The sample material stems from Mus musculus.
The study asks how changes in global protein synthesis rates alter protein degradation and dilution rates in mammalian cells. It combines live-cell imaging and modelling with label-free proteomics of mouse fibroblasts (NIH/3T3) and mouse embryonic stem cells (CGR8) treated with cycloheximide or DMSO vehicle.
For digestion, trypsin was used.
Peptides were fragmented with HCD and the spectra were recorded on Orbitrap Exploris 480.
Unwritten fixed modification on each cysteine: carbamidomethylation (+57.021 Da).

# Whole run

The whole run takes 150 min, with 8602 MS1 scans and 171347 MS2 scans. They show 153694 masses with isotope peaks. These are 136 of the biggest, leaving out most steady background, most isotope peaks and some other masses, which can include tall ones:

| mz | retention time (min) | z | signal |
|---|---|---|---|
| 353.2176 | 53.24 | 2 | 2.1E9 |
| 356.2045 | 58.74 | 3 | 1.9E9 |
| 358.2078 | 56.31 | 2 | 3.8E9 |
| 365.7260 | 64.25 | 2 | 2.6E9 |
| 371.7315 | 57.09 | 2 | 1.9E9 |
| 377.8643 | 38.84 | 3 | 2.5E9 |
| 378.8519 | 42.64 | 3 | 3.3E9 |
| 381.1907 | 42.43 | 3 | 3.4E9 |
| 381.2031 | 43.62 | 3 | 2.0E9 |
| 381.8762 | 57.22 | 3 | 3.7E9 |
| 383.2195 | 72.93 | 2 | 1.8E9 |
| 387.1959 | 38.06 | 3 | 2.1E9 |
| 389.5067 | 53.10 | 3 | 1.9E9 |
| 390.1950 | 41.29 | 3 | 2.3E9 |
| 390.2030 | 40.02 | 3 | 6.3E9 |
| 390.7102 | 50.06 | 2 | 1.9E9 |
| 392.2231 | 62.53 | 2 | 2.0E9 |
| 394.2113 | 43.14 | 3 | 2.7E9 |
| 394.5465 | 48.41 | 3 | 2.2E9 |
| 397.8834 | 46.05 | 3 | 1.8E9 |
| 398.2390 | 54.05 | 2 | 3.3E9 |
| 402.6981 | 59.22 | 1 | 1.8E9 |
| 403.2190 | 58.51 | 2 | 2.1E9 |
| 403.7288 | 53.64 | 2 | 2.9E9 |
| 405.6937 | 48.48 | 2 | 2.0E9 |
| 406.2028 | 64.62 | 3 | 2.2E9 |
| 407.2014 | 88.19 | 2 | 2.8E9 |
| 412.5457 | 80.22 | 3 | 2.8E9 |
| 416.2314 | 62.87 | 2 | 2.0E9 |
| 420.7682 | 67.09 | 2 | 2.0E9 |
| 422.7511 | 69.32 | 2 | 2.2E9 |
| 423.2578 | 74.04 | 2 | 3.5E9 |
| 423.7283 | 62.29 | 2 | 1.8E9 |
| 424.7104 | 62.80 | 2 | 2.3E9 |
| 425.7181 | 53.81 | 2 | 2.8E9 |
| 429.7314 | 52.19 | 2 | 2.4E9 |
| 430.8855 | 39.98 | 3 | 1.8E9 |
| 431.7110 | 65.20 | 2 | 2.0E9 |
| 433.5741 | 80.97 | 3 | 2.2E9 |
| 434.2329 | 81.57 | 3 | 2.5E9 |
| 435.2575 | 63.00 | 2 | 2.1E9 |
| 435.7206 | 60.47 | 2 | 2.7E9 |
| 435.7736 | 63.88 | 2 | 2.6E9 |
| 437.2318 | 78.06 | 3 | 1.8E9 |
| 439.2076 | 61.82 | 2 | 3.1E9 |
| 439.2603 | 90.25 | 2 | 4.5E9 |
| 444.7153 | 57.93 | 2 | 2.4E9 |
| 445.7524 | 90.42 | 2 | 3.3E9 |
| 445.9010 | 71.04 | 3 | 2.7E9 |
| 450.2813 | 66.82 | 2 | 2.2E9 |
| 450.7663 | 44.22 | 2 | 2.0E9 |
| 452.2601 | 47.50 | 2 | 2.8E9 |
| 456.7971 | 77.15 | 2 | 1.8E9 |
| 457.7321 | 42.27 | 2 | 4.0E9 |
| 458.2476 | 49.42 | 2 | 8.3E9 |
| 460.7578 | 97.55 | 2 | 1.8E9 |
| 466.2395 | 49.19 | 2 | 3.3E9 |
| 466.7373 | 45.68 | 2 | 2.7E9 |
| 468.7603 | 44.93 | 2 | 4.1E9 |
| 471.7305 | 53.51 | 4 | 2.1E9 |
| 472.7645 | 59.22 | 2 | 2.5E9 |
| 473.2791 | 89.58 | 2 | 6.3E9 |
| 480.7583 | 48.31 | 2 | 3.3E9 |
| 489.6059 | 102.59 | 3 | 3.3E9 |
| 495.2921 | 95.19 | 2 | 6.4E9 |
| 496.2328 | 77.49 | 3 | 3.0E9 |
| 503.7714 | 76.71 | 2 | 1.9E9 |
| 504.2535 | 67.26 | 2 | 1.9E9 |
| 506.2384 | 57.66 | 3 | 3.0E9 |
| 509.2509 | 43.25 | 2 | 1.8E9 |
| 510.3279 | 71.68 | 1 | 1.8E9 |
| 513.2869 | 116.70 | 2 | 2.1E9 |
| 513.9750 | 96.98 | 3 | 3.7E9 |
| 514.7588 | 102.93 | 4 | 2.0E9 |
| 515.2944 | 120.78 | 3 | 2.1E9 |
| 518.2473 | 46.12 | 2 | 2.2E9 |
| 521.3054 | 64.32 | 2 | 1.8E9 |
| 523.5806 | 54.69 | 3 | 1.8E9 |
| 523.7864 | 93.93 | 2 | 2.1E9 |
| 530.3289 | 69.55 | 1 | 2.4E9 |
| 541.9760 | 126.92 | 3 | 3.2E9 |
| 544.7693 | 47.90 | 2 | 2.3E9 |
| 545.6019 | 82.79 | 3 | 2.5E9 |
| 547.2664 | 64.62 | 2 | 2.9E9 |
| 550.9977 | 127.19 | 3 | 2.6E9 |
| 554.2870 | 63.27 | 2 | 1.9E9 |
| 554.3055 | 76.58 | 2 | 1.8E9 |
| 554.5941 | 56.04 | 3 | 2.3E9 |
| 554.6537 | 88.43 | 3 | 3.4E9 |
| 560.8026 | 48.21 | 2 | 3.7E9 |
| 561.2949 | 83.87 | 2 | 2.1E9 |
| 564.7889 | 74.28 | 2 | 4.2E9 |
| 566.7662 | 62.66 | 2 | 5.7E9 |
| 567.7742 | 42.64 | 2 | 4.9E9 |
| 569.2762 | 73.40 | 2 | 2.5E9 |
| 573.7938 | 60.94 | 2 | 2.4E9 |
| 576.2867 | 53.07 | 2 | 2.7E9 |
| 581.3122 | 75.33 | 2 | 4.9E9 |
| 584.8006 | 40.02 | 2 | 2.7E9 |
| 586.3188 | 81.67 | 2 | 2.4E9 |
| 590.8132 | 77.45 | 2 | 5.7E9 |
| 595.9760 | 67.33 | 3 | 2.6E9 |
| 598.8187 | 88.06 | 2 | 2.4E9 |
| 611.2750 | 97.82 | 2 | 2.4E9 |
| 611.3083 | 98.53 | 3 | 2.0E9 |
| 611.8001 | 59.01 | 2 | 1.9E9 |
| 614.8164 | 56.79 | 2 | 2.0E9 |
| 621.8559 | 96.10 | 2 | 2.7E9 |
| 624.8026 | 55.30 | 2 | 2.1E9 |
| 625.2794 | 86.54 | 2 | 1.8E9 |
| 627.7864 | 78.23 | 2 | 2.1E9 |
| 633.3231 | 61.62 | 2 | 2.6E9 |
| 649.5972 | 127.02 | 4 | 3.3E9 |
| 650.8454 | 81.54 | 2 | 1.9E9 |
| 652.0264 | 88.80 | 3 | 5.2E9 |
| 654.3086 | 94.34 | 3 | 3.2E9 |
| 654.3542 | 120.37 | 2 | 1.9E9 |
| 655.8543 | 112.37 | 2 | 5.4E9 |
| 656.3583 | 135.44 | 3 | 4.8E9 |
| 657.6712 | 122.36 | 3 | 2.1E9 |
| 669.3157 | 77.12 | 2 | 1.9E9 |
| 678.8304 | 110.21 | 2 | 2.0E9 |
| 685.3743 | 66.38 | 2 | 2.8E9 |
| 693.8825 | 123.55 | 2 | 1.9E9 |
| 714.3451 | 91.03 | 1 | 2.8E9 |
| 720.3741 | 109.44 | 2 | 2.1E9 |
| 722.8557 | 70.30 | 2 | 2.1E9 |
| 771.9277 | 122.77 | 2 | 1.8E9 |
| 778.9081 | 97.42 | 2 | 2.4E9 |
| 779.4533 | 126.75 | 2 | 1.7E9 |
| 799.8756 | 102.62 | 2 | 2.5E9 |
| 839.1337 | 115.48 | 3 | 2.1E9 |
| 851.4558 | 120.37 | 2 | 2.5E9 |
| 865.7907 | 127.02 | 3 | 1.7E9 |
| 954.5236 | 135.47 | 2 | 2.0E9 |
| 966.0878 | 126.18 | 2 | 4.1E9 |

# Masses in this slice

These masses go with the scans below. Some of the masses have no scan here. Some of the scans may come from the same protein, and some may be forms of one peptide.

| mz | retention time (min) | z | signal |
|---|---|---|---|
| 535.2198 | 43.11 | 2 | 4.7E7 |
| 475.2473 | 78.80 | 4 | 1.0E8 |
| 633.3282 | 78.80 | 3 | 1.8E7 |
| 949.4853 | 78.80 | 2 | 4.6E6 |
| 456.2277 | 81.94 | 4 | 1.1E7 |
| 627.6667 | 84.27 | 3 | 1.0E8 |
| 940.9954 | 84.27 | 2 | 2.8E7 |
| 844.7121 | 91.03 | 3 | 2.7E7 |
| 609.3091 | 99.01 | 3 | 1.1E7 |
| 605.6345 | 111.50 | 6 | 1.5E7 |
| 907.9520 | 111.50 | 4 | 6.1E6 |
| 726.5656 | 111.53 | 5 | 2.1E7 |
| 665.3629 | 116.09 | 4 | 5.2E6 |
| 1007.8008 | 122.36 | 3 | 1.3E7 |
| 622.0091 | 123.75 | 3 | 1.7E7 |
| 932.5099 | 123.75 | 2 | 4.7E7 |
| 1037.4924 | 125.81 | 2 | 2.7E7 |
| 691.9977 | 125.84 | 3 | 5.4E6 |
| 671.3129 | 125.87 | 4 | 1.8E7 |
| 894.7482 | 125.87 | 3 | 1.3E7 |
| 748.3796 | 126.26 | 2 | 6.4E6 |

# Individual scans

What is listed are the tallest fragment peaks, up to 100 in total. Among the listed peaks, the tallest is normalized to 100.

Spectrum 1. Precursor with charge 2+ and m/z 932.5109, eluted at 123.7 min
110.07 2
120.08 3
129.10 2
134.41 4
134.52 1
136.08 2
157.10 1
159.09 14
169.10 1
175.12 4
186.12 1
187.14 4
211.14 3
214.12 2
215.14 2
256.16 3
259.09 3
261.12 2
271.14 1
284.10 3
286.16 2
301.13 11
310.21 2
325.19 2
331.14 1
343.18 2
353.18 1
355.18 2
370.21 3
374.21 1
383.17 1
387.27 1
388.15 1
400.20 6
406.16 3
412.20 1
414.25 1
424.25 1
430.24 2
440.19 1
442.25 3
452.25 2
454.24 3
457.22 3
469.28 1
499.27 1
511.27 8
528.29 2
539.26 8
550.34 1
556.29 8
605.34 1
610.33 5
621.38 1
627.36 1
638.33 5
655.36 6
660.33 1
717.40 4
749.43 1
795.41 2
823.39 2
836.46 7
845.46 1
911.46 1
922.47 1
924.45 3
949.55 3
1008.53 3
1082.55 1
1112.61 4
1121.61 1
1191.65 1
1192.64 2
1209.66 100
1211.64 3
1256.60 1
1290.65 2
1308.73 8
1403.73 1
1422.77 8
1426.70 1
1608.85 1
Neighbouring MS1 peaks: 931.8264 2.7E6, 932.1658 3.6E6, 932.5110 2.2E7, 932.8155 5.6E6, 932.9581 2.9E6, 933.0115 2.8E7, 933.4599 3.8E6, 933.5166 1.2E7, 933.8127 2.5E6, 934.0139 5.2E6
Fragment ions: 129.10: a2 | 136.08: immonium Y | 157.10: b2 | 159.09: immonium W | 175.12: y1 | 186.12: internal-NV-CO | 214.12: internal-NV | 256.16: b3 | 261.12: internal-PY | 286.16: internal-VW | 301.13: internal-WN | 343.18: internal-GVW | 374.21: internal-PYI | 387.27: y3 | 400.20: internal-VWN | 414.25: a4 | 442.25: b4 | 457.22: internal-GVWN | 499.27: internal-VWNV | 528.29: a5 | 539.26: b5-NH3 | 550.34: y4 | 556.29: b5 | 605.34: y10++ | 621.38: y5 | 627.36: a6 | 638.33: b6-NH3 | 655.36: b6 | 660.33: internal-PYISQA | 749.43: y6 | 836.46: y7 | 845.46: y14-H2O++ | 949.55: y8 | 1112.61: y9 | 1191.65: y10-H2O | 1192.64: y10-NH3 | 1209.66: y10 | 1308.73: y11 | 1422.77: y12 | 1608.85: y13
Candidate: VGVWNVPYISQAYVIR
Confidence: 0.99
Looks chimeric with: EEFLIPIYHQVAVQFADLHDTPGR/3 at m/z 932.48, with 259.09: b2 | 406.16: b3 | 430.24: y4 | 795.41: y7 | 1256.60: y11 | 1426.70: y13

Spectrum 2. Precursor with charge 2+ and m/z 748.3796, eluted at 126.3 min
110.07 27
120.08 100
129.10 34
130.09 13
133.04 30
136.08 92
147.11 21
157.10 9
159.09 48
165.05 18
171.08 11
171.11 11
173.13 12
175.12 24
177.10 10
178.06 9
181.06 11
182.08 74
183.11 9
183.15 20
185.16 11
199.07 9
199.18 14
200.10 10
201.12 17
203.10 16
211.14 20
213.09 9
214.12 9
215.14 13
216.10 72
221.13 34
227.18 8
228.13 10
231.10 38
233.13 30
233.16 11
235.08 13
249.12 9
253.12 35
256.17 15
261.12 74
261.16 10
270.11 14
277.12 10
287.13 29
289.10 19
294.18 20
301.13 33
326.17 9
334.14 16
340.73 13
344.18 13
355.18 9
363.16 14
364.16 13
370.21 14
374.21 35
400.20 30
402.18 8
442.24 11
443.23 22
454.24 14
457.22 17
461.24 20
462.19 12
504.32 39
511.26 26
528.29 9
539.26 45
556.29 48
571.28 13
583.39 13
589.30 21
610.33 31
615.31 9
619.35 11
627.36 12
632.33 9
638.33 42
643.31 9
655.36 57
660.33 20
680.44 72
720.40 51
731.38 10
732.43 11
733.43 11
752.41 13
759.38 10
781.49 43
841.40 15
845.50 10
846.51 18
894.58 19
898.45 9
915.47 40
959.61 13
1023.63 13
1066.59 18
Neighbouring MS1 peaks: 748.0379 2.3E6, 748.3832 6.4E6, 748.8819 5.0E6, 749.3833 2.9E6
Compared with scan 1, the neutral mass is about 368.26 Da lighter. Recurring here: that scan's b2, b3, b4, b5 and b6. Shifted by that mass: scan 1's y4 to 182.08 (y1 here), y5 to 253.12 (y2 here), y10 to 841.40 (y7 here).
Fragment ions: 129.10: a2 | 136.08: immonium Y | 157.10: b2 | 159.09: immonium W | 182.08: y1 | 253.12: y2 | 256.17: b3 | 287.13: internal-SQA | 374.21: internal-PYI | 400.20: internal-VWN | 442.24: b4 | 457.22: internal-GVWN | 461.24: internal-PYIS | 528.29: a5 | 539.26: b5-NH3 | 556.29: b5 | 589.30: internal-PYISQ | 627.36: a6 | 638.33: b6-NH3 | 655.36: b6 | 660.33: internal-PYISQA | 752.41: b7 | 841.40: y7 | 898.45: b8-NH3 | 915.47: b8
Candidate: VGVWNVPYISQAY
Confidence: 0.99

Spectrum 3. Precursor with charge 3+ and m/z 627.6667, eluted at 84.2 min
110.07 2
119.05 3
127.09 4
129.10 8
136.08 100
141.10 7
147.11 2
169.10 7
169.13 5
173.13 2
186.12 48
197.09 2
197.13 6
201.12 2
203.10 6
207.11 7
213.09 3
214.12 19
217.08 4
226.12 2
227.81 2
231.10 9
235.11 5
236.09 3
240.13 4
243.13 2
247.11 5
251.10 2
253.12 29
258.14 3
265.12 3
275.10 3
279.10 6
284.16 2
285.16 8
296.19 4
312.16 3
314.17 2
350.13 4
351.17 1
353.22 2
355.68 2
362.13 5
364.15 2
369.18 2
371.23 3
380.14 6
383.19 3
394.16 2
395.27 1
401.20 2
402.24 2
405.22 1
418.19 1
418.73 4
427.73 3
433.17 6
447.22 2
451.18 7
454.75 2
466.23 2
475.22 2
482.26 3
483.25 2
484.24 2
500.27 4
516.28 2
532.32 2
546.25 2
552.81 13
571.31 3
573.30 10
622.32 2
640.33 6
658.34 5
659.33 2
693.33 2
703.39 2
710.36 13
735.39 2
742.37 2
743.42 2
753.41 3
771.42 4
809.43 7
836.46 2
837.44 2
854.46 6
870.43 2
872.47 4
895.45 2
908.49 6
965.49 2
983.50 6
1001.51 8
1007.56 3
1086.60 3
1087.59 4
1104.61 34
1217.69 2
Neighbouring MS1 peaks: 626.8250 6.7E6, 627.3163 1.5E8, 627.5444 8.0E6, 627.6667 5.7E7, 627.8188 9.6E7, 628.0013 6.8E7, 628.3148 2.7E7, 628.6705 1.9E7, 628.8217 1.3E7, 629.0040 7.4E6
Fragment ions: 110.07: immonium H | 129.10: y1-H2O | 136.08: immonium Y | 147.11: y1 | 169.13: internal-PV-CO | 186.12: a2 | 197.09: b2-NH3 | 197.13: internal-PV | 207.11: internal-AY-CO | 214.12: b2 | 217.08: internal-DT | 235.11: internal-AY | 251.10: internal-YD-CO | 279.10: internal-YD | 285.16: b3 | 296.19: internal-PVV | 350.13: internal-AYD | 355.68: y7++ | 362.13: internal-YDT-H2O | 380.14: internal-YDT | 395.27: internal-PVVV | 402.24: y4 | 405.22: y8++ | 451.18: internal-AYDT | 454.75: y9++ | 516.28: y5 | 552.81: y11++ | 573.30: y6 | 693.33: y7-NH3 | 710.36: y7 | 809.43: y8 | 908.49: y9 | 1007.56: y10 | 1086.60: y11-H2O | 1087.59: y11-NH3 | 1104.61: y11 | 1217.69: y12
Candidate: NVAYDTLPVVVHGNGPTK
Confidence: 0.99
Looks chimeric with: EKLEASITEYA/2 at m/z 627.32, with 253.12: y2 | 258.14: b2 | 371.23: b3 | 500.27: b4 | 571.31: b5 | 658.34: b6 | 872.47: b8 | 1001.51: b9

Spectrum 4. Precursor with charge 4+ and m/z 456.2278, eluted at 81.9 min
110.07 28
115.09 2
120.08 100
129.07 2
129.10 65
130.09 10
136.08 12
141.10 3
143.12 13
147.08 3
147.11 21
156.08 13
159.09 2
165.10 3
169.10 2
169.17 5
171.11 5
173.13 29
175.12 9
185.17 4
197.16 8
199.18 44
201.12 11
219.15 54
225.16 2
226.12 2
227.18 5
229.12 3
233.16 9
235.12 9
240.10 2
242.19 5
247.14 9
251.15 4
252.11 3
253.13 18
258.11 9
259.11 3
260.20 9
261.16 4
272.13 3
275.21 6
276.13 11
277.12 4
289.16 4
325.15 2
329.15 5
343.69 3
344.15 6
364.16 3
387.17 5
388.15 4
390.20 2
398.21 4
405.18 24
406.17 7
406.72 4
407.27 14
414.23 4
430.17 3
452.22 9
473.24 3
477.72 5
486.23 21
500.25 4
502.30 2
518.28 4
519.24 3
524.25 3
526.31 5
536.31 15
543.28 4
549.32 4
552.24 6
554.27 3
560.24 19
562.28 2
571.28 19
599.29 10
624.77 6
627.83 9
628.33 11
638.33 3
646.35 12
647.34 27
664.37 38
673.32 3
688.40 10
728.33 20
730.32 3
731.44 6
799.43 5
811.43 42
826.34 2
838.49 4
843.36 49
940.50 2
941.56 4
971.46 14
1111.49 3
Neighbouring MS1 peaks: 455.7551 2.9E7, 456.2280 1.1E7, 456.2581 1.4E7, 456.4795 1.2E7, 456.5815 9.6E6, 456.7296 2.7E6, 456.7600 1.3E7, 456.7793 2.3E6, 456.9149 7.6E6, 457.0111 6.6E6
Fragment ions: 110.07: immonium H | 120.08: immonium F | 136.08: immonium Y | 156.08: y1 | 173.13: a2 | 201.12: b2 | 235.12: y2-H2O | 253.13: y2 | 364.16: y3-H2O | 430.17: internal-YHE | 452.22: internal-LHNS | 519.24: y4 | 624.77: y10++ | 1111.49: y9
Candidate: ISLFLHNSEVYHEPH
Confidence: 0.45

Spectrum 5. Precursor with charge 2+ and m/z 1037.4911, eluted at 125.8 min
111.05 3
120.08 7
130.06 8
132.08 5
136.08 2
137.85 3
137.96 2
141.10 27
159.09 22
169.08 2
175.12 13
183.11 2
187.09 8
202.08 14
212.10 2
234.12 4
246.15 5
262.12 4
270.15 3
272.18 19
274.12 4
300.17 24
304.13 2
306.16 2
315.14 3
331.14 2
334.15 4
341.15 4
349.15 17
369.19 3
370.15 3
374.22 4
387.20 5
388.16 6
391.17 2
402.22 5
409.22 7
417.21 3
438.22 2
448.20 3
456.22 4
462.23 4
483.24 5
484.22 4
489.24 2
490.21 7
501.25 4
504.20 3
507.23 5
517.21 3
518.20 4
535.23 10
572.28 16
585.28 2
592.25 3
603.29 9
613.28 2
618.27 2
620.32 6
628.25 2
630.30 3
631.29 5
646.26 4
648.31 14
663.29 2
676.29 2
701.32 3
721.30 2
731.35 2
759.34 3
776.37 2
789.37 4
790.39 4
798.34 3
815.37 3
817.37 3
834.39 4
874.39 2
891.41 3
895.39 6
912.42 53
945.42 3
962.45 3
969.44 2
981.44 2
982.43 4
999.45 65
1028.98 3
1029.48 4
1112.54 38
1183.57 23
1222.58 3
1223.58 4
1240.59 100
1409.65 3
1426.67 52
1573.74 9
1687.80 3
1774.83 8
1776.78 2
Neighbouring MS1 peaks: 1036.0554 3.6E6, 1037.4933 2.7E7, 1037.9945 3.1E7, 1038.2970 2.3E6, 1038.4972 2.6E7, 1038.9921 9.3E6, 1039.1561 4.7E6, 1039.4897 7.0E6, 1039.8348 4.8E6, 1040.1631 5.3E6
Fragment ions: 120.08: immonium F | 136.08: immonium Y | 159.09: immonium W | 175.12: y1 | 202.08: internal-SN | 212.10: internal-PN | 234.12: internal-NF-CO | 246.15: y2 | 262.12: internal-NF | 272.18: a2 | 274.12: internal-WS | 300.17: b2 | 306.16: internal-FW-CO | 315.14: internal-WGA | 331.14: internal-SNF-H2O | 334.15: internal-FW | 341.15: internal-PNE | 349.15: internal-SNF | 369.19: b3-H2O | 370.15: internal-WSN-H2O | 387.20: b3 | 388.16: internal-WSN | 391.17: internal-FWG | 409.22: y3 | 448.20: internal-NFW | 483.24: b4-H2O | 484.22: b4-NH3 | 501.25: b4 | 535.23: internal-WSNF | 572.28: y4 | 620.32: a5 | 630.30: b5-H2O | 631.29: b5-NH3 | 648.31: b5 | 701.32: y5 | 798.34: y6-NH3 | 815.37: y6 | 817.37: b6-NH3 | 834.39: b6 | 874.39: b7-NH3 | 891.41: b7 | 895.39: y7-NH3 | 912.42: y7 | 945.42: b8-NH3 | 962.45: b8 | 981.44: y8-H2O | 982.43: y8-NH3 | 999.45: y8 | 1028.98: p-NH3++ | 1029.48: p-NH3++ M+1 | 1112.54: y9 | 1183.57: y10 | 1222.58: y11-H2O | 1223.58: y11-H2O M+1 | 1240.59: y11 | 1409.65: y12-NH3 | 1426.67: y12 | 1573.74: y13 | 1774.83: y15
Candidate: LWSNFWGALSPNEYYAR
Confidence: 0.99

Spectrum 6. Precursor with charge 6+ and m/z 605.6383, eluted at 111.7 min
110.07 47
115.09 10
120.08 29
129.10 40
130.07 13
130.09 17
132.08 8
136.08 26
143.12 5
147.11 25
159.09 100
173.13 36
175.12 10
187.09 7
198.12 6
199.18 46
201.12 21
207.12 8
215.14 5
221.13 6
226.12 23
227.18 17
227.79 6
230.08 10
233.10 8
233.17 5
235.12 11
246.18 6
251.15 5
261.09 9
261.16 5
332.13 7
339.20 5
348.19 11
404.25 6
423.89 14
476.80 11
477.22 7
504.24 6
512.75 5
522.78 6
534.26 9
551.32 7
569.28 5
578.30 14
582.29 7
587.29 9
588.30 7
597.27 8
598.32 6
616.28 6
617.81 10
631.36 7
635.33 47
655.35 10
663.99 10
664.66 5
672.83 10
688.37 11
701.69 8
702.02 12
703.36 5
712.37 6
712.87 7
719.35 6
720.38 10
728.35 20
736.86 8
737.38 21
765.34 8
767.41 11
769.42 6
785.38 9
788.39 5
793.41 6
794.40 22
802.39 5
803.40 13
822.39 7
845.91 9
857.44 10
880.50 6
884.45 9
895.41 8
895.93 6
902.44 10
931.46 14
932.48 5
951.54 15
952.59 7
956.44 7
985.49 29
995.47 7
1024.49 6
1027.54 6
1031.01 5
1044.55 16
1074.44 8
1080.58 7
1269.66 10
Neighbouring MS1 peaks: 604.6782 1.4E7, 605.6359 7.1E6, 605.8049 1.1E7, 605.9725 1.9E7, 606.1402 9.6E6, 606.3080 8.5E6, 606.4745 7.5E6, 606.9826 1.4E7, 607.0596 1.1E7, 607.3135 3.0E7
Fragment ions: 110.07: immonium H | 120.08: immonium F | 129.10: y1-H2O | 130.09: y1-NH3 | 136.08: immonium Y | 147.11: y1 | 159.09: immonium W | 173.13: a2 | 198.12: internal-PQ-CO | 201.12: b2 | 207.12: internal-PH-CO | 226.12: internal-PQ | 233.17: internal-LF-CO | 235.12: internal-PH | 246.18: y2 | 251.15: internal-LH | 261.16: internal-LF | 339.20: internal-PQL | 348.19: internal-SLF | 404.25: y4 | 423.89: y11+++ | 512.75: b9-NH3++ | 522.78: y9++ | 551.32: y5 | 578.30: y10-NH3++ | 582.29: internal-PQLQD | 635.33: y11++ | 688.37: y6 | 701.69: b18+++ | 785.38: b13++ | 803.40: y7 | 902.44: b15++ | 931.46: y8 | 985.49: b17-H2O++ | 1024.49: b9-NH3 | 1027.54: y9-NH3 | 1044.55: y9 | 1269.66: y11
Candidate: ISLFLHNSEVYHEPHIADAWPQLQDHFSAVK
Confidence: 0.90

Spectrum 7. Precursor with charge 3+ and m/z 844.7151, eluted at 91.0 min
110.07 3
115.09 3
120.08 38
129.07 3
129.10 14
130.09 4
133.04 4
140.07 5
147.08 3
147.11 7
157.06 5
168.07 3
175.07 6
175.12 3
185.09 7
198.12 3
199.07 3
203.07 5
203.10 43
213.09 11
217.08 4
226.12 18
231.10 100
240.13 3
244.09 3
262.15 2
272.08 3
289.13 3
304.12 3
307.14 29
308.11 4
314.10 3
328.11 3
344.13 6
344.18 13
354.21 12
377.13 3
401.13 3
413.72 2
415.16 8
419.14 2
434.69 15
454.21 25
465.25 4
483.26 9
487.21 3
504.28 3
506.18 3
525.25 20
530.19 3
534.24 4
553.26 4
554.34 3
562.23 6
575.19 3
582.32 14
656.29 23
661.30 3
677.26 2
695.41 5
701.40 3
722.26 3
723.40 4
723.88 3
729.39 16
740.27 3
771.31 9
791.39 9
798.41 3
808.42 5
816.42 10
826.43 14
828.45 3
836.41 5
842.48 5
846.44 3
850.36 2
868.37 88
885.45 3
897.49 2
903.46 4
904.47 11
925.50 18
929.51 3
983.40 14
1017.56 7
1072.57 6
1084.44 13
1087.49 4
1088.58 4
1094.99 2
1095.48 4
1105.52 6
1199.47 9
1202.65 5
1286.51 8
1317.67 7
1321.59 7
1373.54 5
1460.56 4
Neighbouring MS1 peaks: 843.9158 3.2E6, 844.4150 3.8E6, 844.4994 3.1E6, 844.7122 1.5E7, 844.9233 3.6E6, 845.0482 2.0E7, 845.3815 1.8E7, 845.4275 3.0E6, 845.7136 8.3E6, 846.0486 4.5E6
Fragment ions: 120.08: immonium F | 129.10: y1-H2O | 130.09: y1-NH3 | 133.04: immonium C(cam) | 147.08: internal-SS-CO | 147.11: y1 | 157.06: internal-SS-H2O | 175.07: internal-SS | 198.12: internal-PQ-CO | 203.07: internal-SD | 203.10: a2 | 213.09: b2-H2O | 226.12: internal-PQ | 231.10: b2 | 289.13: y2-H2O | 307.14: y2 | 308.11: internal-FC | 328.11: internal-DPD | 344.13: internal-PDM | 344.18: b3 | 354.21: internal-PQK | 377.13: internal-SSSD | 413.72: b7++ | 415.16: internal-PDMA | 434.69: y7++ | 454.21: y3 | 483.26: internal-PQKE | 504.28: internal-KEVF | 525.25: y4 | 562.23: internal-PDMAF | 582.32: internal-PQKEV | 656.29: y5 | 722.26: internal-PDMAFC | 729.39: internal-PQKEVF | 771.31: y6 | 808.42: b7-H2O | 826.43: b7 | 850.36: y7-H2O | 868.37: y7 | 925.50: b8 | 983.40: y8 | 1072.57: b9 | 1084.44: y9 | 1199.47: y10 | 1286.51: y11 | 1373.54: y12 | 1460.56: y13
Candidate: TELPQKEVFSSSDTDPDMAFCK
Confidence: 0.99
Looks chimeric with: NEKDNALLSAIEESR/2 at m/z 844.92, with 175.12: y1 | 244.09: b2 | 262.15: y2 | 487.21: b4 | 791.39: y7 | 904.47: y8 | 1017.56: y9 | 1317.67: y12

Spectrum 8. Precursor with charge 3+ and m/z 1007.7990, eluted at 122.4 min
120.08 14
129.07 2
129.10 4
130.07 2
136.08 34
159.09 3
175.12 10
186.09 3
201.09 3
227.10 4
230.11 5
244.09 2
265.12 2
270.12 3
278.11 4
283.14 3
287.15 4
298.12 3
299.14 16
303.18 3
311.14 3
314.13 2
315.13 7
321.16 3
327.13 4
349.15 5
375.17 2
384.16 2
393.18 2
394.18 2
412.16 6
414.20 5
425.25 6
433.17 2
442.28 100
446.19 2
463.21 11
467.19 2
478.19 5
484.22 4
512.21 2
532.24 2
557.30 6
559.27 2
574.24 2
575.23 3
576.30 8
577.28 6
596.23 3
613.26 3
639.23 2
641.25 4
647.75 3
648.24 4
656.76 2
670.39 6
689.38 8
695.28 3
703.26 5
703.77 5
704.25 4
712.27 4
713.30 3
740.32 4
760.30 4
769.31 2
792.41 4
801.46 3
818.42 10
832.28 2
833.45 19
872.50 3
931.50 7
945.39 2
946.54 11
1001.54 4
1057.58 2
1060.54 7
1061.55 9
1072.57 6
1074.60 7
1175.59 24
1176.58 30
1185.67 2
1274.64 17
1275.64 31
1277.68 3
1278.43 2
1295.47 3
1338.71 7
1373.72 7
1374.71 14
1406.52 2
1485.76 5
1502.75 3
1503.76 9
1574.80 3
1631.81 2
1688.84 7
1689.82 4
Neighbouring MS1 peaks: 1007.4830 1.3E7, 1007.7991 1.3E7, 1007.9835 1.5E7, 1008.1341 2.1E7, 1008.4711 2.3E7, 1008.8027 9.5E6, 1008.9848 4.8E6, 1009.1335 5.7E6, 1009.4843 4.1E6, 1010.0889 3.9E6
Fragment ions: 120.08: immonium F | 136.08: immonium Y | 159.09: immonium W | 175.12: y1 | 230.11: internal-TQ | 244.09: internal-DQ | 265.12: internal-YT | 278.11: internal-NY | 283.14: internal-FY-CO | 287.15: a2 | 298.12: b2-NH3 | 311.14: internal-FY | 375.17: internal-YTQ-H2O | 393.18: internal-YTQ | 412.16: b3-NH3 | 425.25: y4-NH3 | 442.28: y4 | 467.19: b7-NH3++ | 557.30: y5 | 574.24: b4-H2O | 575.23: b4-NH3 | 639.23: b10-H2O++ | 648.24: b10++ | 670.39: y6 | 703.26: b11-H2O++ | 703.77: b11-NH3++ | 712.27: b11++ | 760.30: b12-NH3++ | 833.45: y7 | 946.54: y8 | 1057.58: y9-NH3 | 1074.60: y9 | 1295.47: b10 | 1338.71: y11 | 1406.52: b11-NH3 | 1485.76: y12
Candidate: QWNYKDDDDDQLFYTQLYLDPGLR
Confidence: 0.90
Looks chimeric with: YYGGAEVVDEIELLCQR/2 at m/z 1007.48, with 303.18: y2 | 327.13: b2 | 384.16: b3 | 463.21: y3 | 576.30: y4 | 641.25: b6 | 689.38: y5 | 740.32: b7 | 818.42: y6 | 931.50: y7 | 1060.54: y8 | 1274.64: y10 | 1373.72: y11 | 1502.75: y12

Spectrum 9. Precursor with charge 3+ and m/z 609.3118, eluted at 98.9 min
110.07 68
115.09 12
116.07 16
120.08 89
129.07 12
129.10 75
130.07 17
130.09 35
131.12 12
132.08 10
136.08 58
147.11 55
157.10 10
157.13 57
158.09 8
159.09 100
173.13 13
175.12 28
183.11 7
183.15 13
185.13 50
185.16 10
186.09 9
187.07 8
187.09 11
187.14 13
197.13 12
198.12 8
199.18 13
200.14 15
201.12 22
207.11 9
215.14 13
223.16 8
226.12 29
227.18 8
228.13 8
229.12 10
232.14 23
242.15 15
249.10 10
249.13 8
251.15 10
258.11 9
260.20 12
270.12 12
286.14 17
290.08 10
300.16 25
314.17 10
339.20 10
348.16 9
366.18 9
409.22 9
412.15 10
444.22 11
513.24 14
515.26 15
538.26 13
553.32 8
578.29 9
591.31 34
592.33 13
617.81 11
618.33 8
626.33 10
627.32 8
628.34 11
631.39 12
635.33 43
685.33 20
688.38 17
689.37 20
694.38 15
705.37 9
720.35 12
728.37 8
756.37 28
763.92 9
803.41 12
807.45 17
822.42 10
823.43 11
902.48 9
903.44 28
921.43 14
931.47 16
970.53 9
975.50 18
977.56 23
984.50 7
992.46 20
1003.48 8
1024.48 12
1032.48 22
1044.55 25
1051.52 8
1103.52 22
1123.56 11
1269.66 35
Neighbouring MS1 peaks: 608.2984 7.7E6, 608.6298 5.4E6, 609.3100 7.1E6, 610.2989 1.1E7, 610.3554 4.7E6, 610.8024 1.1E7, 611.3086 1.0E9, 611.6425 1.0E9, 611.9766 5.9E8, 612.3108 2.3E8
Relative to scan 6, this peptide measures about 1802.87 Da lighter. Recurring here: that scan's y1, y6, y7, y8, y9, y11 and y11++.
Fragment ions: 110.07: immonium H | 120.08: immonium F | 129.10: y1-H2O | 130.09: y1-NH3 | 147.11: y1 | 157.13: a2 | 159.09: immonium W | 185.13: b2 | 300.16: b3 | 339.20: internal-PQL | 626.33: y11-H2O++ | 635.33: y11++ | 688.38: y6 | 728.37: y12++ | 803.41: y7 | 931.47: y8 | 1044.55: y9 | 1269.66: y11
Candidate: IADAWPQLQDHFSAVK
Confidence: 0.99

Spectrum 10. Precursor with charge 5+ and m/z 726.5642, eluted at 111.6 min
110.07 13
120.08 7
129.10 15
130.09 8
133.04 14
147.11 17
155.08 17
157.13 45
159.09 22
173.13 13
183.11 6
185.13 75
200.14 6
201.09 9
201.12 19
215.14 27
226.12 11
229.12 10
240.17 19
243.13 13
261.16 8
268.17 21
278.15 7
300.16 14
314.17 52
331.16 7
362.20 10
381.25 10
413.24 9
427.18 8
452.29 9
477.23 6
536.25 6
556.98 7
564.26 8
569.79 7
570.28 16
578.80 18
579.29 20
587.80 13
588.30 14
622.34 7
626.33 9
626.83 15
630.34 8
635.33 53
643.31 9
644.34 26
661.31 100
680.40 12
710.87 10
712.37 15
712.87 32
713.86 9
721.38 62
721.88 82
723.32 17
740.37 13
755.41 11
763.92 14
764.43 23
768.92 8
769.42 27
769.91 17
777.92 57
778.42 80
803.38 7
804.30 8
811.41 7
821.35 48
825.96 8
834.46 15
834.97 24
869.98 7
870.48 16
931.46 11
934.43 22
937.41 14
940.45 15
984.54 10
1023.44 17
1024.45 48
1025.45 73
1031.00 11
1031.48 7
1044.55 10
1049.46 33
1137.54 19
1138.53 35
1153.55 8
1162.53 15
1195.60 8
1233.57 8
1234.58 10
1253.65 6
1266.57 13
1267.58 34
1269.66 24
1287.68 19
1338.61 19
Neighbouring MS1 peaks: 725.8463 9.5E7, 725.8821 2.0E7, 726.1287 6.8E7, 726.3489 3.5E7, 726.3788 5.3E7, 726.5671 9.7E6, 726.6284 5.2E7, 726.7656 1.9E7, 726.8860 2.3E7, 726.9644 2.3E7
The same neutral mass as scan 6, at another charge and at about the same time. Shared peaks include that scan's b2, y1, y8, y9, y11 and y11++.
Fragment ions: 110.07: immonium H | 120.08: immonium F | 129.10: y1-H2O | 130.09: y1-NH3 | 147.11: y1 | 159.09: immonium W | 173.13: a2 | 183.11: b2-H2O | 201.12: b2 | 413.24: b7++ | 626.33: y11-H2O++ | 626.83: y11-NH3++ | 635.33: y11++ | 931.46: y8 | 1044.55: y9 | 1269.66: y11
Candidate: ISLFLHNSEVYHEPHIADAWPQLQDHFSAVK
Confidence: 0.60
Looks chimeric with: QVASHVGLHSASIPGILALDLCPSDTNK/4 at m/z 725.88, with 261.16: y2 | 362.20: y3 | 477.23: y4 | 564.26: y5 | 622.34: b6 | 661.31: y6 | 821.35: y7 | 934.43: y8 | 1049.46: y9 | 1287.68: b13

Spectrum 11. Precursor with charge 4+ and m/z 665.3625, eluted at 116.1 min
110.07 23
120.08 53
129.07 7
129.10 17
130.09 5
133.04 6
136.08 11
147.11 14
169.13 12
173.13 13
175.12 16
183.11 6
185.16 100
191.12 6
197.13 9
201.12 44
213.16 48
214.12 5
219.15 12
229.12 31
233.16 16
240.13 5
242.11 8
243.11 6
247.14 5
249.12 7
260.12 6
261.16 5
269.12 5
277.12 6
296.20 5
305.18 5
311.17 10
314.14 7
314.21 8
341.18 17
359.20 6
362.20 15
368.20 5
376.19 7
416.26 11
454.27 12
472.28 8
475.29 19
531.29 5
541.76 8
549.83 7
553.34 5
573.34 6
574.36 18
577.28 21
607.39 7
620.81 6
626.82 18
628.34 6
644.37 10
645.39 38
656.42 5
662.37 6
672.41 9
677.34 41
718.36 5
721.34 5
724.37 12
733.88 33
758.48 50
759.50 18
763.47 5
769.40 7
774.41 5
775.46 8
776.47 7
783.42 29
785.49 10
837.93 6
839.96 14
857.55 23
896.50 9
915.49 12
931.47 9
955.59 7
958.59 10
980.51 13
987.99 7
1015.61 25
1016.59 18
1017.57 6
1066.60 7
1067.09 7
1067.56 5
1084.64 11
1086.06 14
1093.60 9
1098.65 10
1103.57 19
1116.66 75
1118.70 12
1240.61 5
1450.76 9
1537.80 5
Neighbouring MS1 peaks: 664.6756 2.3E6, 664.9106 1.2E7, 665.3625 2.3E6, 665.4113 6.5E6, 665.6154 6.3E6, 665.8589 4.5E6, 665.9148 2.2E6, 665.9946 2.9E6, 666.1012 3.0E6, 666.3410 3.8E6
Fragment ions: 129.07: b2 | 136.08: immonium Y | 175.12: y1 | 243.11: b3 | 314.14: b4 | 541.76: y9++ | 577.28: y10++ | 626.82: y11++ | 644.37: b13-H2O++ | 677.34: y12++ | 733.88: y13++ | 774.41: y14-H2O++ | 783.42: y14++ | 839.96: y15++ | 896.50: y16++ | 980.51: b10 | 1093.60: b11
Candidate: GANAVNPDKLLVITVATAETEGYRR
Confidence: 0.99
Looks chimeric with: LVTGTVLAVLGSAK/2 at m/z 664.91, with 147.11: y1 | 213.16: b2 | 305.18: y3 | 314.21: b3 | 362.20: y4 | 475.29: y5 | 574.36: y6 | 645.39: y7 | 758.48: y8 | 857.55: y9 | 958.59: y10 | 1015.61: y11 | 1116.66: y12

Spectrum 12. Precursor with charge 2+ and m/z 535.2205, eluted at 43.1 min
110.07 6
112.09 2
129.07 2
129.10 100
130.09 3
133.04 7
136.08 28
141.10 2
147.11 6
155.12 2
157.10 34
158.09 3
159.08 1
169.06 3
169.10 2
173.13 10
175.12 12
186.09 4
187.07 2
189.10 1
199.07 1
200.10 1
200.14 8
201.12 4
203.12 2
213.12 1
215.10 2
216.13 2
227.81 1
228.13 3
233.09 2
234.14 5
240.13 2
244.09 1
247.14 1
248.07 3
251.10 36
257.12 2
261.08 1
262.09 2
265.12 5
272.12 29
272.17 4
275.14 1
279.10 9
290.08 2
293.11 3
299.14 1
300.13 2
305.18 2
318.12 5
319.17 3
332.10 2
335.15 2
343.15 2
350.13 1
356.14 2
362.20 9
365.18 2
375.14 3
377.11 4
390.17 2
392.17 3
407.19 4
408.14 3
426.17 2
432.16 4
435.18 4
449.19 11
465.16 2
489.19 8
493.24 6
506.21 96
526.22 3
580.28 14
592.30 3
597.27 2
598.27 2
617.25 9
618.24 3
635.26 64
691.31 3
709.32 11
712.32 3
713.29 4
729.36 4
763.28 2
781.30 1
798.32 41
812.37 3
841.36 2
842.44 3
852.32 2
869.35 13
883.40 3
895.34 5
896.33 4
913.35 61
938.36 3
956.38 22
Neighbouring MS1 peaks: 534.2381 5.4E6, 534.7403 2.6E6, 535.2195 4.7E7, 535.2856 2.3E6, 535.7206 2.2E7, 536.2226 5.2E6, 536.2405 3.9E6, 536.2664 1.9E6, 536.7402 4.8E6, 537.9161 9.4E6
Fragment ions: 112.09: immonium R-NH3 | 129.10: a2 | 133.04: immonium C(cam) | 136.08: immonium Y | 157.10: b2 | 158.09: y1-NH3 | 159.08: internal-EG-CO | 169.06: internal-EG-H2O | 175.12: y1 | 187.07: internal-EG | 215.10: internal-VD | 244.09: internal-EGG | 251.10: internal-DY-CO | 265.12: internal-YE-CO | 272.12: b3 | 279.10: internal-DY | 293.11: internal-YE | 318.12: y2-NH3 | 332.10: internal-GGGC | 335.15: y2 | 350.13: internal-YEG | 375.14: y3-NH3 | 392.17: y3 | 408.14: internal-DYE | 432.16: y4-NH3 | 449.19: y4 | 465.16: internal-DYEG | 489.19: y5-NH3 | 506.21: y5 | 617.25: y6-H2O | 635.26: y6 | 798.32: y7 | 896.33: y8-NH3 | 913.35: y8
Candidate: GVDYEGGGCR
Confidence: 0.99

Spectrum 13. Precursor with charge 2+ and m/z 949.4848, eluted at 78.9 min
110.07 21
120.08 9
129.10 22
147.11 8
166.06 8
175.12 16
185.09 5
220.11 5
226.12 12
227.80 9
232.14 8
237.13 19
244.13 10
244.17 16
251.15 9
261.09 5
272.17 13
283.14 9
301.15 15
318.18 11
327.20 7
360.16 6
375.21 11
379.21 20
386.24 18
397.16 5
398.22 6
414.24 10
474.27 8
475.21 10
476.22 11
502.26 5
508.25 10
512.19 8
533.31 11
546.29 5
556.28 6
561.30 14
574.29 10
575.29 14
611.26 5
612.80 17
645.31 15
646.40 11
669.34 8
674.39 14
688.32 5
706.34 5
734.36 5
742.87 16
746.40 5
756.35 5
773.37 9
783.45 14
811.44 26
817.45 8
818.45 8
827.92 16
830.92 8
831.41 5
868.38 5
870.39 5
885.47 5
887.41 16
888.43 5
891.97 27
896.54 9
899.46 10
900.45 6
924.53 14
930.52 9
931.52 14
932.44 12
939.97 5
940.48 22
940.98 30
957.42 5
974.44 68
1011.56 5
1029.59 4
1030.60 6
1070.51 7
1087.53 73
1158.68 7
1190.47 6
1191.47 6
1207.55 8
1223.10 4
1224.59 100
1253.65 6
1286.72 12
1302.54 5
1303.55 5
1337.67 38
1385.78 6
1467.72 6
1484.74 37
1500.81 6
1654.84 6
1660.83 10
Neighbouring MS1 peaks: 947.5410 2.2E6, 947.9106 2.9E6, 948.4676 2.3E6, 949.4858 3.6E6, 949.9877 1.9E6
Fragment ions: 110.07: immonium H | 120.08: immonium F | 175.12: y1 | 226.12: b2-H2O | 232.14: y2 | 244.13: b2 | 251.15: internal-LH | 283.14: b3-H2O | 301.15: b3 | 318.18: internal-GIF | 379.21: y3 | 386.24: a4 | 398.22: internal-FLH | 414.24: b4 | 508.25: y4 | 533.31: a5 | 561.30: b5 | 612.80: y10++ | 645.31: y5 | 669.34: y11++ | 674.39: b6 | 734.36: y12-NH3++ | 742.87: y12++ | 773.37: y6 | 783.45: a7 | 811.44: b7 | 827.92: y14++ | 870.39: y7-NH3 | 887.41: y7 | 891.97: y15++ | 896.54: a8 | 924.53: b8 | 940.48: p-H2O++ | 940.98: p-NH3++ | 957.42: y8-NH3 | 974.44: y8 | 1011.56: b9 | 1087.53: y9 | 1207.55: y10-NH3 | 1224.59: y10 | 1337.67: y11 | 1467.72: y12-NH3 | 1484.74: y12 | 1654.84: y14
Candidate: DKGIFLHLSNQHEFGR
Confidence: 0.99

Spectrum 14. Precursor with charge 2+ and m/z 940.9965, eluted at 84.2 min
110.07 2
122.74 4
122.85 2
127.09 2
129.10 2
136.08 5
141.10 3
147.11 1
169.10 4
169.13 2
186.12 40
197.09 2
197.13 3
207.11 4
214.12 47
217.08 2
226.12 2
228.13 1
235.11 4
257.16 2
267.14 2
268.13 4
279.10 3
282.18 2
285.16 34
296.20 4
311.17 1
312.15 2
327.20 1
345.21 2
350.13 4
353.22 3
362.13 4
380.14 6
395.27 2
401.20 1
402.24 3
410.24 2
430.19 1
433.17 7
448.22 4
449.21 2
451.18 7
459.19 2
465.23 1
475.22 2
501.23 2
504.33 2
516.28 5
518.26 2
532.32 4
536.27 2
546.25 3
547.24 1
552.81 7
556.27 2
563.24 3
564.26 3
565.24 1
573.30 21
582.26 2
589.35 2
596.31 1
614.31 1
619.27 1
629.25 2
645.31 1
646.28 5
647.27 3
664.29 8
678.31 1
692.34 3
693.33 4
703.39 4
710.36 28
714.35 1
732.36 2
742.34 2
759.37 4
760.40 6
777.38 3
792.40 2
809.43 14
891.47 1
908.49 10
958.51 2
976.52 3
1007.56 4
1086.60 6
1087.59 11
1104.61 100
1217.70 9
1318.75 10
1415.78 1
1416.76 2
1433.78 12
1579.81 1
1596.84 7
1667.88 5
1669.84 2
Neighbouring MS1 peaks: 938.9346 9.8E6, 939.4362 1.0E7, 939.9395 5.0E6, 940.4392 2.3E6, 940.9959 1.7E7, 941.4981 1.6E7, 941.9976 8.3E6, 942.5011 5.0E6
Same neutral mass as scan 3, at another charge and at about the same time. Recurring here: scan 3's y6, y7, y8, y9, y10, y11, y11++ and y12.
Fragment ions: 110.07: immonium H | 129.10: y1-H2O | 136.08: immonium Y | 147.11: y1 | 169.13: internal-PV-CO | 186.12: a2 | 197.09: b2-NH3 | 197.13: internal-PV | 207.11: internal-AY-CO | 214.12: b2 | 217.08: internal-DT | 235.11: internal-AY | 257.16: a3 | 267.14: b3-H2O | 268.13: b3-NH3 | 279.10: internal-YD | 285.16: b3 | 296.20: internal-PVV | 327.20: y3-H2O | 345.21: y3 | 350.13: internal-AYD | 362.13: internal-YDT-H2O | 380.14: internal-YDT | 395.27: internal-PVVV | 402.24: y4 | 448.22: b4 | 449.21: internal-VAYD | 451.18: internal-AYDT | 516.28: y5 | 532.32: internal-PVVVH | 552.81: y11++ | 556.27: y6-NH3 | 563.24: b5 | 573.30: y6 | 589.35: internal-PVVVHG | 646.28: b6-H2O | 647.27: b6-NH3 | 664.29: b6 | 692.34: y7-H2O | 693.33: y7-NH3 | 710.36: y7 | 759.37: b7-H2O | 777.38: b7 | 792.40: y8-NH3 | 809.43: y8 | 891.47: y9-NH3 | 908.49: y9 | 1007.56: y10 | 1086.60: y11-H2O | 1087.59: y11-NH3 | 1104.61: y11 | 1217.70: y12 | 1318.75: y13 | 1416.76: y14-NH3 | 1433.78: y14 | 1579.81: y15-NH3 | 1596.84: y15 | 1667.88: y16
Candidate: NVAYDTLPVVVHGNGPTK
Confidence: 0.99

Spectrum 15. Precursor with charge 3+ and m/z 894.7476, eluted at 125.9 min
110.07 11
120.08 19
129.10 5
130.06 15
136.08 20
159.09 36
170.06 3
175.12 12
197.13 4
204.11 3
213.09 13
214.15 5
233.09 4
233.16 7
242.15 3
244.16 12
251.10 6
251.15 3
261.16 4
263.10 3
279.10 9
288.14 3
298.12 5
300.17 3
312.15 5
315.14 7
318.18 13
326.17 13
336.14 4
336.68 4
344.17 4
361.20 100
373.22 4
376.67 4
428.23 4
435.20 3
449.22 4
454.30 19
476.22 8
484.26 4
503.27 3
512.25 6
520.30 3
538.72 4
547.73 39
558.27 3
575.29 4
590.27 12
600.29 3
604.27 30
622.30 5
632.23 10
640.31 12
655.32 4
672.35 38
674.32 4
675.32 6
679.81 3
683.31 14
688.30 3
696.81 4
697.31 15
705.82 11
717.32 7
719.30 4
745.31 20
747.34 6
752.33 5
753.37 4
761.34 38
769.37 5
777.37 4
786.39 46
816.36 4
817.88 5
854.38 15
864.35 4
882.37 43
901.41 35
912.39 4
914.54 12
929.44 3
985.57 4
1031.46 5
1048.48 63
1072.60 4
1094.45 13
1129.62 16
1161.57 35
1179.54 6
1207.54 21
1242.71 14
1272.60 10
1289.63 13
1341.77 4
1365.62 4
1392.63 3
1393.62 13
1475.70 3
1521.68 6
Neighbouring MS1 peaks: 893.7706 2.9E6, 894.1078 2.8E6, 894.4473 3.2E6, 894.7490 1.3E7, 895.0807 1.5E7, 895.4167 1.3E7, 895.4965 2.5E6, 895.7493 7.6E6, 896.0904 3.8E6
Fragment ions: 110.07: immonium H | 120.08: immonium F | 136.08: immonium Y | 159.09: immonium W | 175.12: y1 | 197.13: internal-PV | 213.09: internal-PD | 214.15: internal-QI-CO | 242.15: internal-QI | 251.10: a2 | 251.15: internal-HL | 263.10: internal-FD | 279.10: b2 | 300.17: internal-LW | 312.15: internal-PVD | 315.14: internal-WQ | 326.17: internal-PDL | 336.68: y5++ | 361.20: y2 | 476.22: y3 | 512.25: internal-PDLW | 538.72: b9-H2O++ | 547.73: b9++ | 558.27: y4-NH3 | 575.29: y4 | 604.27: b10++ | 632.23: b5 | 640.31: internal-PDLWQ | 655.32: y5-NH3 | 672.35: y5 | 697.31: b11++ | 717.32: a6 | 745.31: b6 | 752.33: b12-H2O++ | 761.34: b12++ | 769.37: y6-NH3 | 786.39: y6 | 817.88: b13++ | 854.38: a7 | 864.35: b7-H2O | 882.37: b7 | 901.41: y7 | 1031.46: y8-NH3 | 1048.48: y8 | 1094.45: b9 | 1161.57: y9 | 1179.54: a10 | 1207.54: b10 | 1272.60: y10-NH3 | 1289.63: y10 | 1365.62: a11 | 1393.62: b11 | 1475.70: y11 | 1521.68: b12
Candidate: YDTDHLHPDLWQIFDNPVDWR
Confidence: 0.99
Looks chimeric with: LFGMVLGSAPYTVPLPK/2 at m/z 895.50, with 244.16: y2 | 261.16: b2 | 318.18: b3 | 449.22: b4 | 454.30: y4 | 914.54: y8 | 985.57: y9 | 1072.60: y10 | 1129.62: y11 | 1242.71: y12 | 1341.77: y13

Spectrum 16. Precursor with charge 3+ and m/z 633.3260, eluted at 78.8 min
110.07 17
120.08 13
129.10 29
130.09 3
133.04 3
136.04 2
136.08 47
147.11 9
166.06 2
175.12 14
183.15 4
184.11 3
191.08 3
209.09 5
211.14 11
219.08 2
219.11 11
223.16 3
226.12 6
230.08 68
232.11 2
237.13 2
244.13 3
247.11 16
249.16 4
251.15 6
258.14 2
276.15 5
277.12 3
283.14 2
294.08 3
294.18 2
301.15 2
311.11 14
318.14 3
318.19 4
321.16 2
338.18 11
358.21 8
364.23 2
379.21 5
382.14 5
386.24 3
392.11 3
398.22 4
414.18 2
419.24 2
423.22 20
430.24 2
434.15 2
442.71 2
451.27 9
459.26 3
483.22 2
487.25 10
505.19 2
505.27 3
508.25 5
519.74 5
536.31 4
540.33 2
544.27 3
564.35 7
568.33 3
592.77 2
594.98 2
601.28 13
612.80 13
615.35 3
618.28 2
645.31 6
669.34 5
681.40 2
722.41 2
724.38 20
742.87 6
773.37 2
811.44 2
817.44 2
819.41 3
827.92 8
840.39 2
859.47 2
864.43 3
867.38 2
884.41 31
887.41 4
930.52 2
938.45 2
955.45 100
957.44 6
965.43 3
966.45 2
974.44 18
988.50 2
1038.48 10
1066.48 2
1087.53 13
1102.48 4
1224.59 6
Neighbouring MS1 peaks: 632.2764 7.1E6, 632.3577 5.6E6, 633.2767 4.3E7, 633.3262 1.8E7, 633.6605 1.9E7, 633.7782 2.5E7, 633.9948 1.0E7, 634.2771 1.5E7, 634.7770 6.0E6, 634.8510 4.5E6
The same neutral mass as scan 13, at another charge and at about the same time. Shared peaks include scan 13's y7, y8, y9, y10, y10++, y11++, y12++ and y14++.
Fragment ions: 110.07: immonium H | 120.08: immonium F | 175.12: y1 | 226.12: b2-H2O | 244.13: b2 | 283.14: b3-H2O | 301.15: b3 | 364.23: internal-LHL | 379.21: y3 | 398.22: internal-FLH | 414.18: internal-HEF | 508.25: y4 | 544.27: y9++ | 594.98: y15+++ | 612.80: y10++ | 645.31: y5 | 669.34: y11++ | 742.87: y12++ | 773.37: y6 | 811.44: b7 | 819.41: y14-NH3++ | 827.92: y14++ | 887.41: y7 | 974.44: y8 | 1087.53: y9 | 1224.59: y10
Candidate: DKGIFLHLSNQHEFGR
Confidence: 0.99
Looks chimeric with: YM[+15.9949]ACCLLYR/2 at m/z 633.28, with 311.11: b2 | 338.18: y2 | 382.14: b3 | 451.27: y3 | 564.35: y4 | 724.38: y5 | 884.41: y6 | 955.45: y7 | 1102.48: y8

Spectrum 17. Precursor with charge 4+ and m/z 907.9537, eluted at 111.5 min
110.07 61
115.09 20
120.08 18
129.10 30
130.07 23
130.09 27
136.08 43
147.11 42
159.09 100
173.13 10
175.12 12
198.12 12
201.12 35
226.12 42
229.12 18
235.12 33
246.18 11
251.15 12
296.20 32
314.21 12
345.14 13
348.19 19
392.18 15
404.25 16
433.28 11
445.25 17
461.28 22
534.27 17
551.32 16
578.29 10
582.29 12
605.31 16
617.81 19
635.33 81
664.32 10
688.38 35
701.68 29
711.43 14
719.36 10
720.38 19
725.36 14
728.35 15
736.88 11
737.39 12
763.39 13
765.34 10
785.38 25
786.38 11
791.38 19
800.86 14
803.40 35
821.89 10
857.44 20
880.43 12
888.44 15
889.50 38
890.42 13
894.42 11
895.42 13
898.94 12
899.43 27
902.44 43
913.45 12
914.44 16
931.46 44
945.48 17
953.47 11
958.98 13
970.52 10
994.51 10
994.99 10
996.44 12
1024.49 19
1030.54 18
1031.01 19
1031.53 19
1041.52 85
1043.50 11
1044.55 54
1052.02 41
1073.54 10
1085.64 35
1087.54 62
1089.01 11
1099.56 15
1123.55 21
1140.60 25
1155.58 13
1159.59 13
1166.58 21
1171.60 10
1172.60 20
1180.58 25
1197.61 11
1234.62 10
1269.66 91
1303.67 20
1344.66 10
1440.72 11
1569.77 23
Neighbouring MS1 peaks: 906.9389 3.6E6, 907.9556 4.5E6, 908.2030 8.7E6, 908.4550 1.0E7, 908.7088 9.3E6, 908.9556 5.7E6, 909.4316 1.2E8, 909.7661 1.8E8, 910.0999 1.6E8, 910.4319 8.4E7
The same neutral mass as scan 6, at another charge and at about the same time. The peaks in common include that scan's y4, y5, y6, y7, y8, y9, y11 and y11++.
Fragment ions: 110.07: immonium H | 120.08: immonium F | 129.10: y1-H2O | 130.09: y1-NH3 | 136.08: immonium Y | 147.11: y1 | 159.09: immonium W | 173.13: a2 | 198.12: internal-PQ-CO | 201.12: b2 | 226.12: internal-PQ | 229.12: internal-EV | 235.12: internal-PH | 246.18: y2 | 251.15: internal-LH | 296.20: b3-H2O | 314.21: b3 | 348.19: internal-SLF | 392.18: internal-EVY | 404.25: y4 | 433.28: a4 | 461.28: b4 | 534.27: internal-PHIAD | 551.32: y5 | 578.29: y10-NH3++ | 582.29: internal-PQLQD | 605.31: internal-PHIADA | 635.33: y11++ | 688.38: y6 | 701.68: b18+++ | 725.36: b19+++ | 785.38: b13++ | 786.38: y7-NH3 | 803.40: y7 | 902.44: b15++ | 913.45: y8-H2O | 914.44: y8-NH3 | 931.46: y8 | 958.98: b16++ | 994.51: b17++ | 1043.50: b18-NH3++ | 1044.55: y9 | 1052.02: b18++ | 1087.54: b19++ | 1140.60: b10 | 1155.58: y10-NH3 | 1172.60: y10 | 1180.58: b20++ | 1269.66: y11 | 1303.67: b11 | 1440.72: b12 | 1569.77: b13
Candidate: ISLFLHNSEVYHEPHIADAWPQLQDHFSAVK
Confidence: 0.99

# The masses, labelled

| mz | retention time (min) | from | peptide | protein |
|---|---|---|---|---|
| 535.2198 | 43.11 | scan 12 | GVDYEGGGCR | Plod3 |
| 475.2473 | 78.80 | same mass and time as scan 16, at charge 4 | DKGIFLHLSNQHEFGR | Plod3 |
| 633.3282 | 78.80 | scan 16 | DKGIFLHLSNQHEFGR | Plod3 |
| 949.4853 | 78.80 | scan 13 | DKGIFLHLSNQHEFGR | Plod3 |
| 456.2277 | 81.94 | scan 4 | ISLFLHNSEVYHEPH (only a guess) | Plod3, if the peptide is right |
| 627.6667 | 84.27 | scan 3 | NVAYDTLPVVVHGNGPTK | Plod3 |
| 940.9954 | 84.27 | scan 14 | NVAYDTLPVVVHGNGPTK | Plod3 |
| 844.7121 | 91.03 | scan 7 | TELPQKEVFSSSDTDPDMAFCK | Plod3 |
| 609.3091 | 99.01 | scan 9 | IADAWPQLQDHFSAVK | Plod3 |
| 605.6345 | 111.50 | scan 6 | ISLFLHNSEVYHEPHIADAWPQLQDHFSAVK | Plod3 |
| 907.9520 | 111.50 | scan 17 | ISLFLHNSEVYHEPHIADAWPQLQDHFSAVK | Plod3 |
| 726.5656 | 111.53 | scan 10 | ISLFLHNSEVYHEPHIADAWPQLQDHFSAVK (uncertain) | Plod3, if the peptide is right |
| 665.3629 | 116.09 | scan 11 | GANAVNPDKLLVITVATAETEGYRR | Plod3 |
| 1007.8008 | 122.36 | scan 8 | QWNYKDDDDDQLFYTQLYLDPGLR | Plod3 |
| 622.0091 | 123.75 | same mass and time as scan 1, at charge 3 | VGVWNVPYISQAYVIR | Plod3 |
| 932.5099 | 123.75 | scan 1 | VGVWNVPYISQAYVIR | Plod3 |
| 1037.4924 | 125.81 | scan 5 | LWSNFWGALSPNEYYAR | Plod3 |
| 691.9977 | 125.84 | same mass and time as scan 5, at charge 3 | LWSNFWGALSPNEYYAR | Plod3 |
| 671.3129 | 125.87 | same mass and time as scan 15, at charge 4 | YDTDHLHPDLWQIFDNPVDWR | Plod3 |
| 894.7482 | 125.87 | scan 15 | YDTDHLHPDLWQIFDNPVDWR | Plod3 |
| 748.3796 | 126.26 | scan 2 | VGVWNVPYISQAY | Plod3 |

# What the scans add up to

- Scans 1, 2, 3, 5, 6, 7, 8, 9, 11, 12, 13, 14, 15, 16 and 17: 12 peptides of Multifunctional procollagen lysine hydroxylase and glycosyltransferase LH3 (Plod3, Q9R0E1). These scans cover residues 33-57, 185-208, 245-262, 331-361, 427-443, 456-471, 477-498, 502-517, 524-544 and 686-695 of its 741 residues. Scans 4 and 10 may belong here too.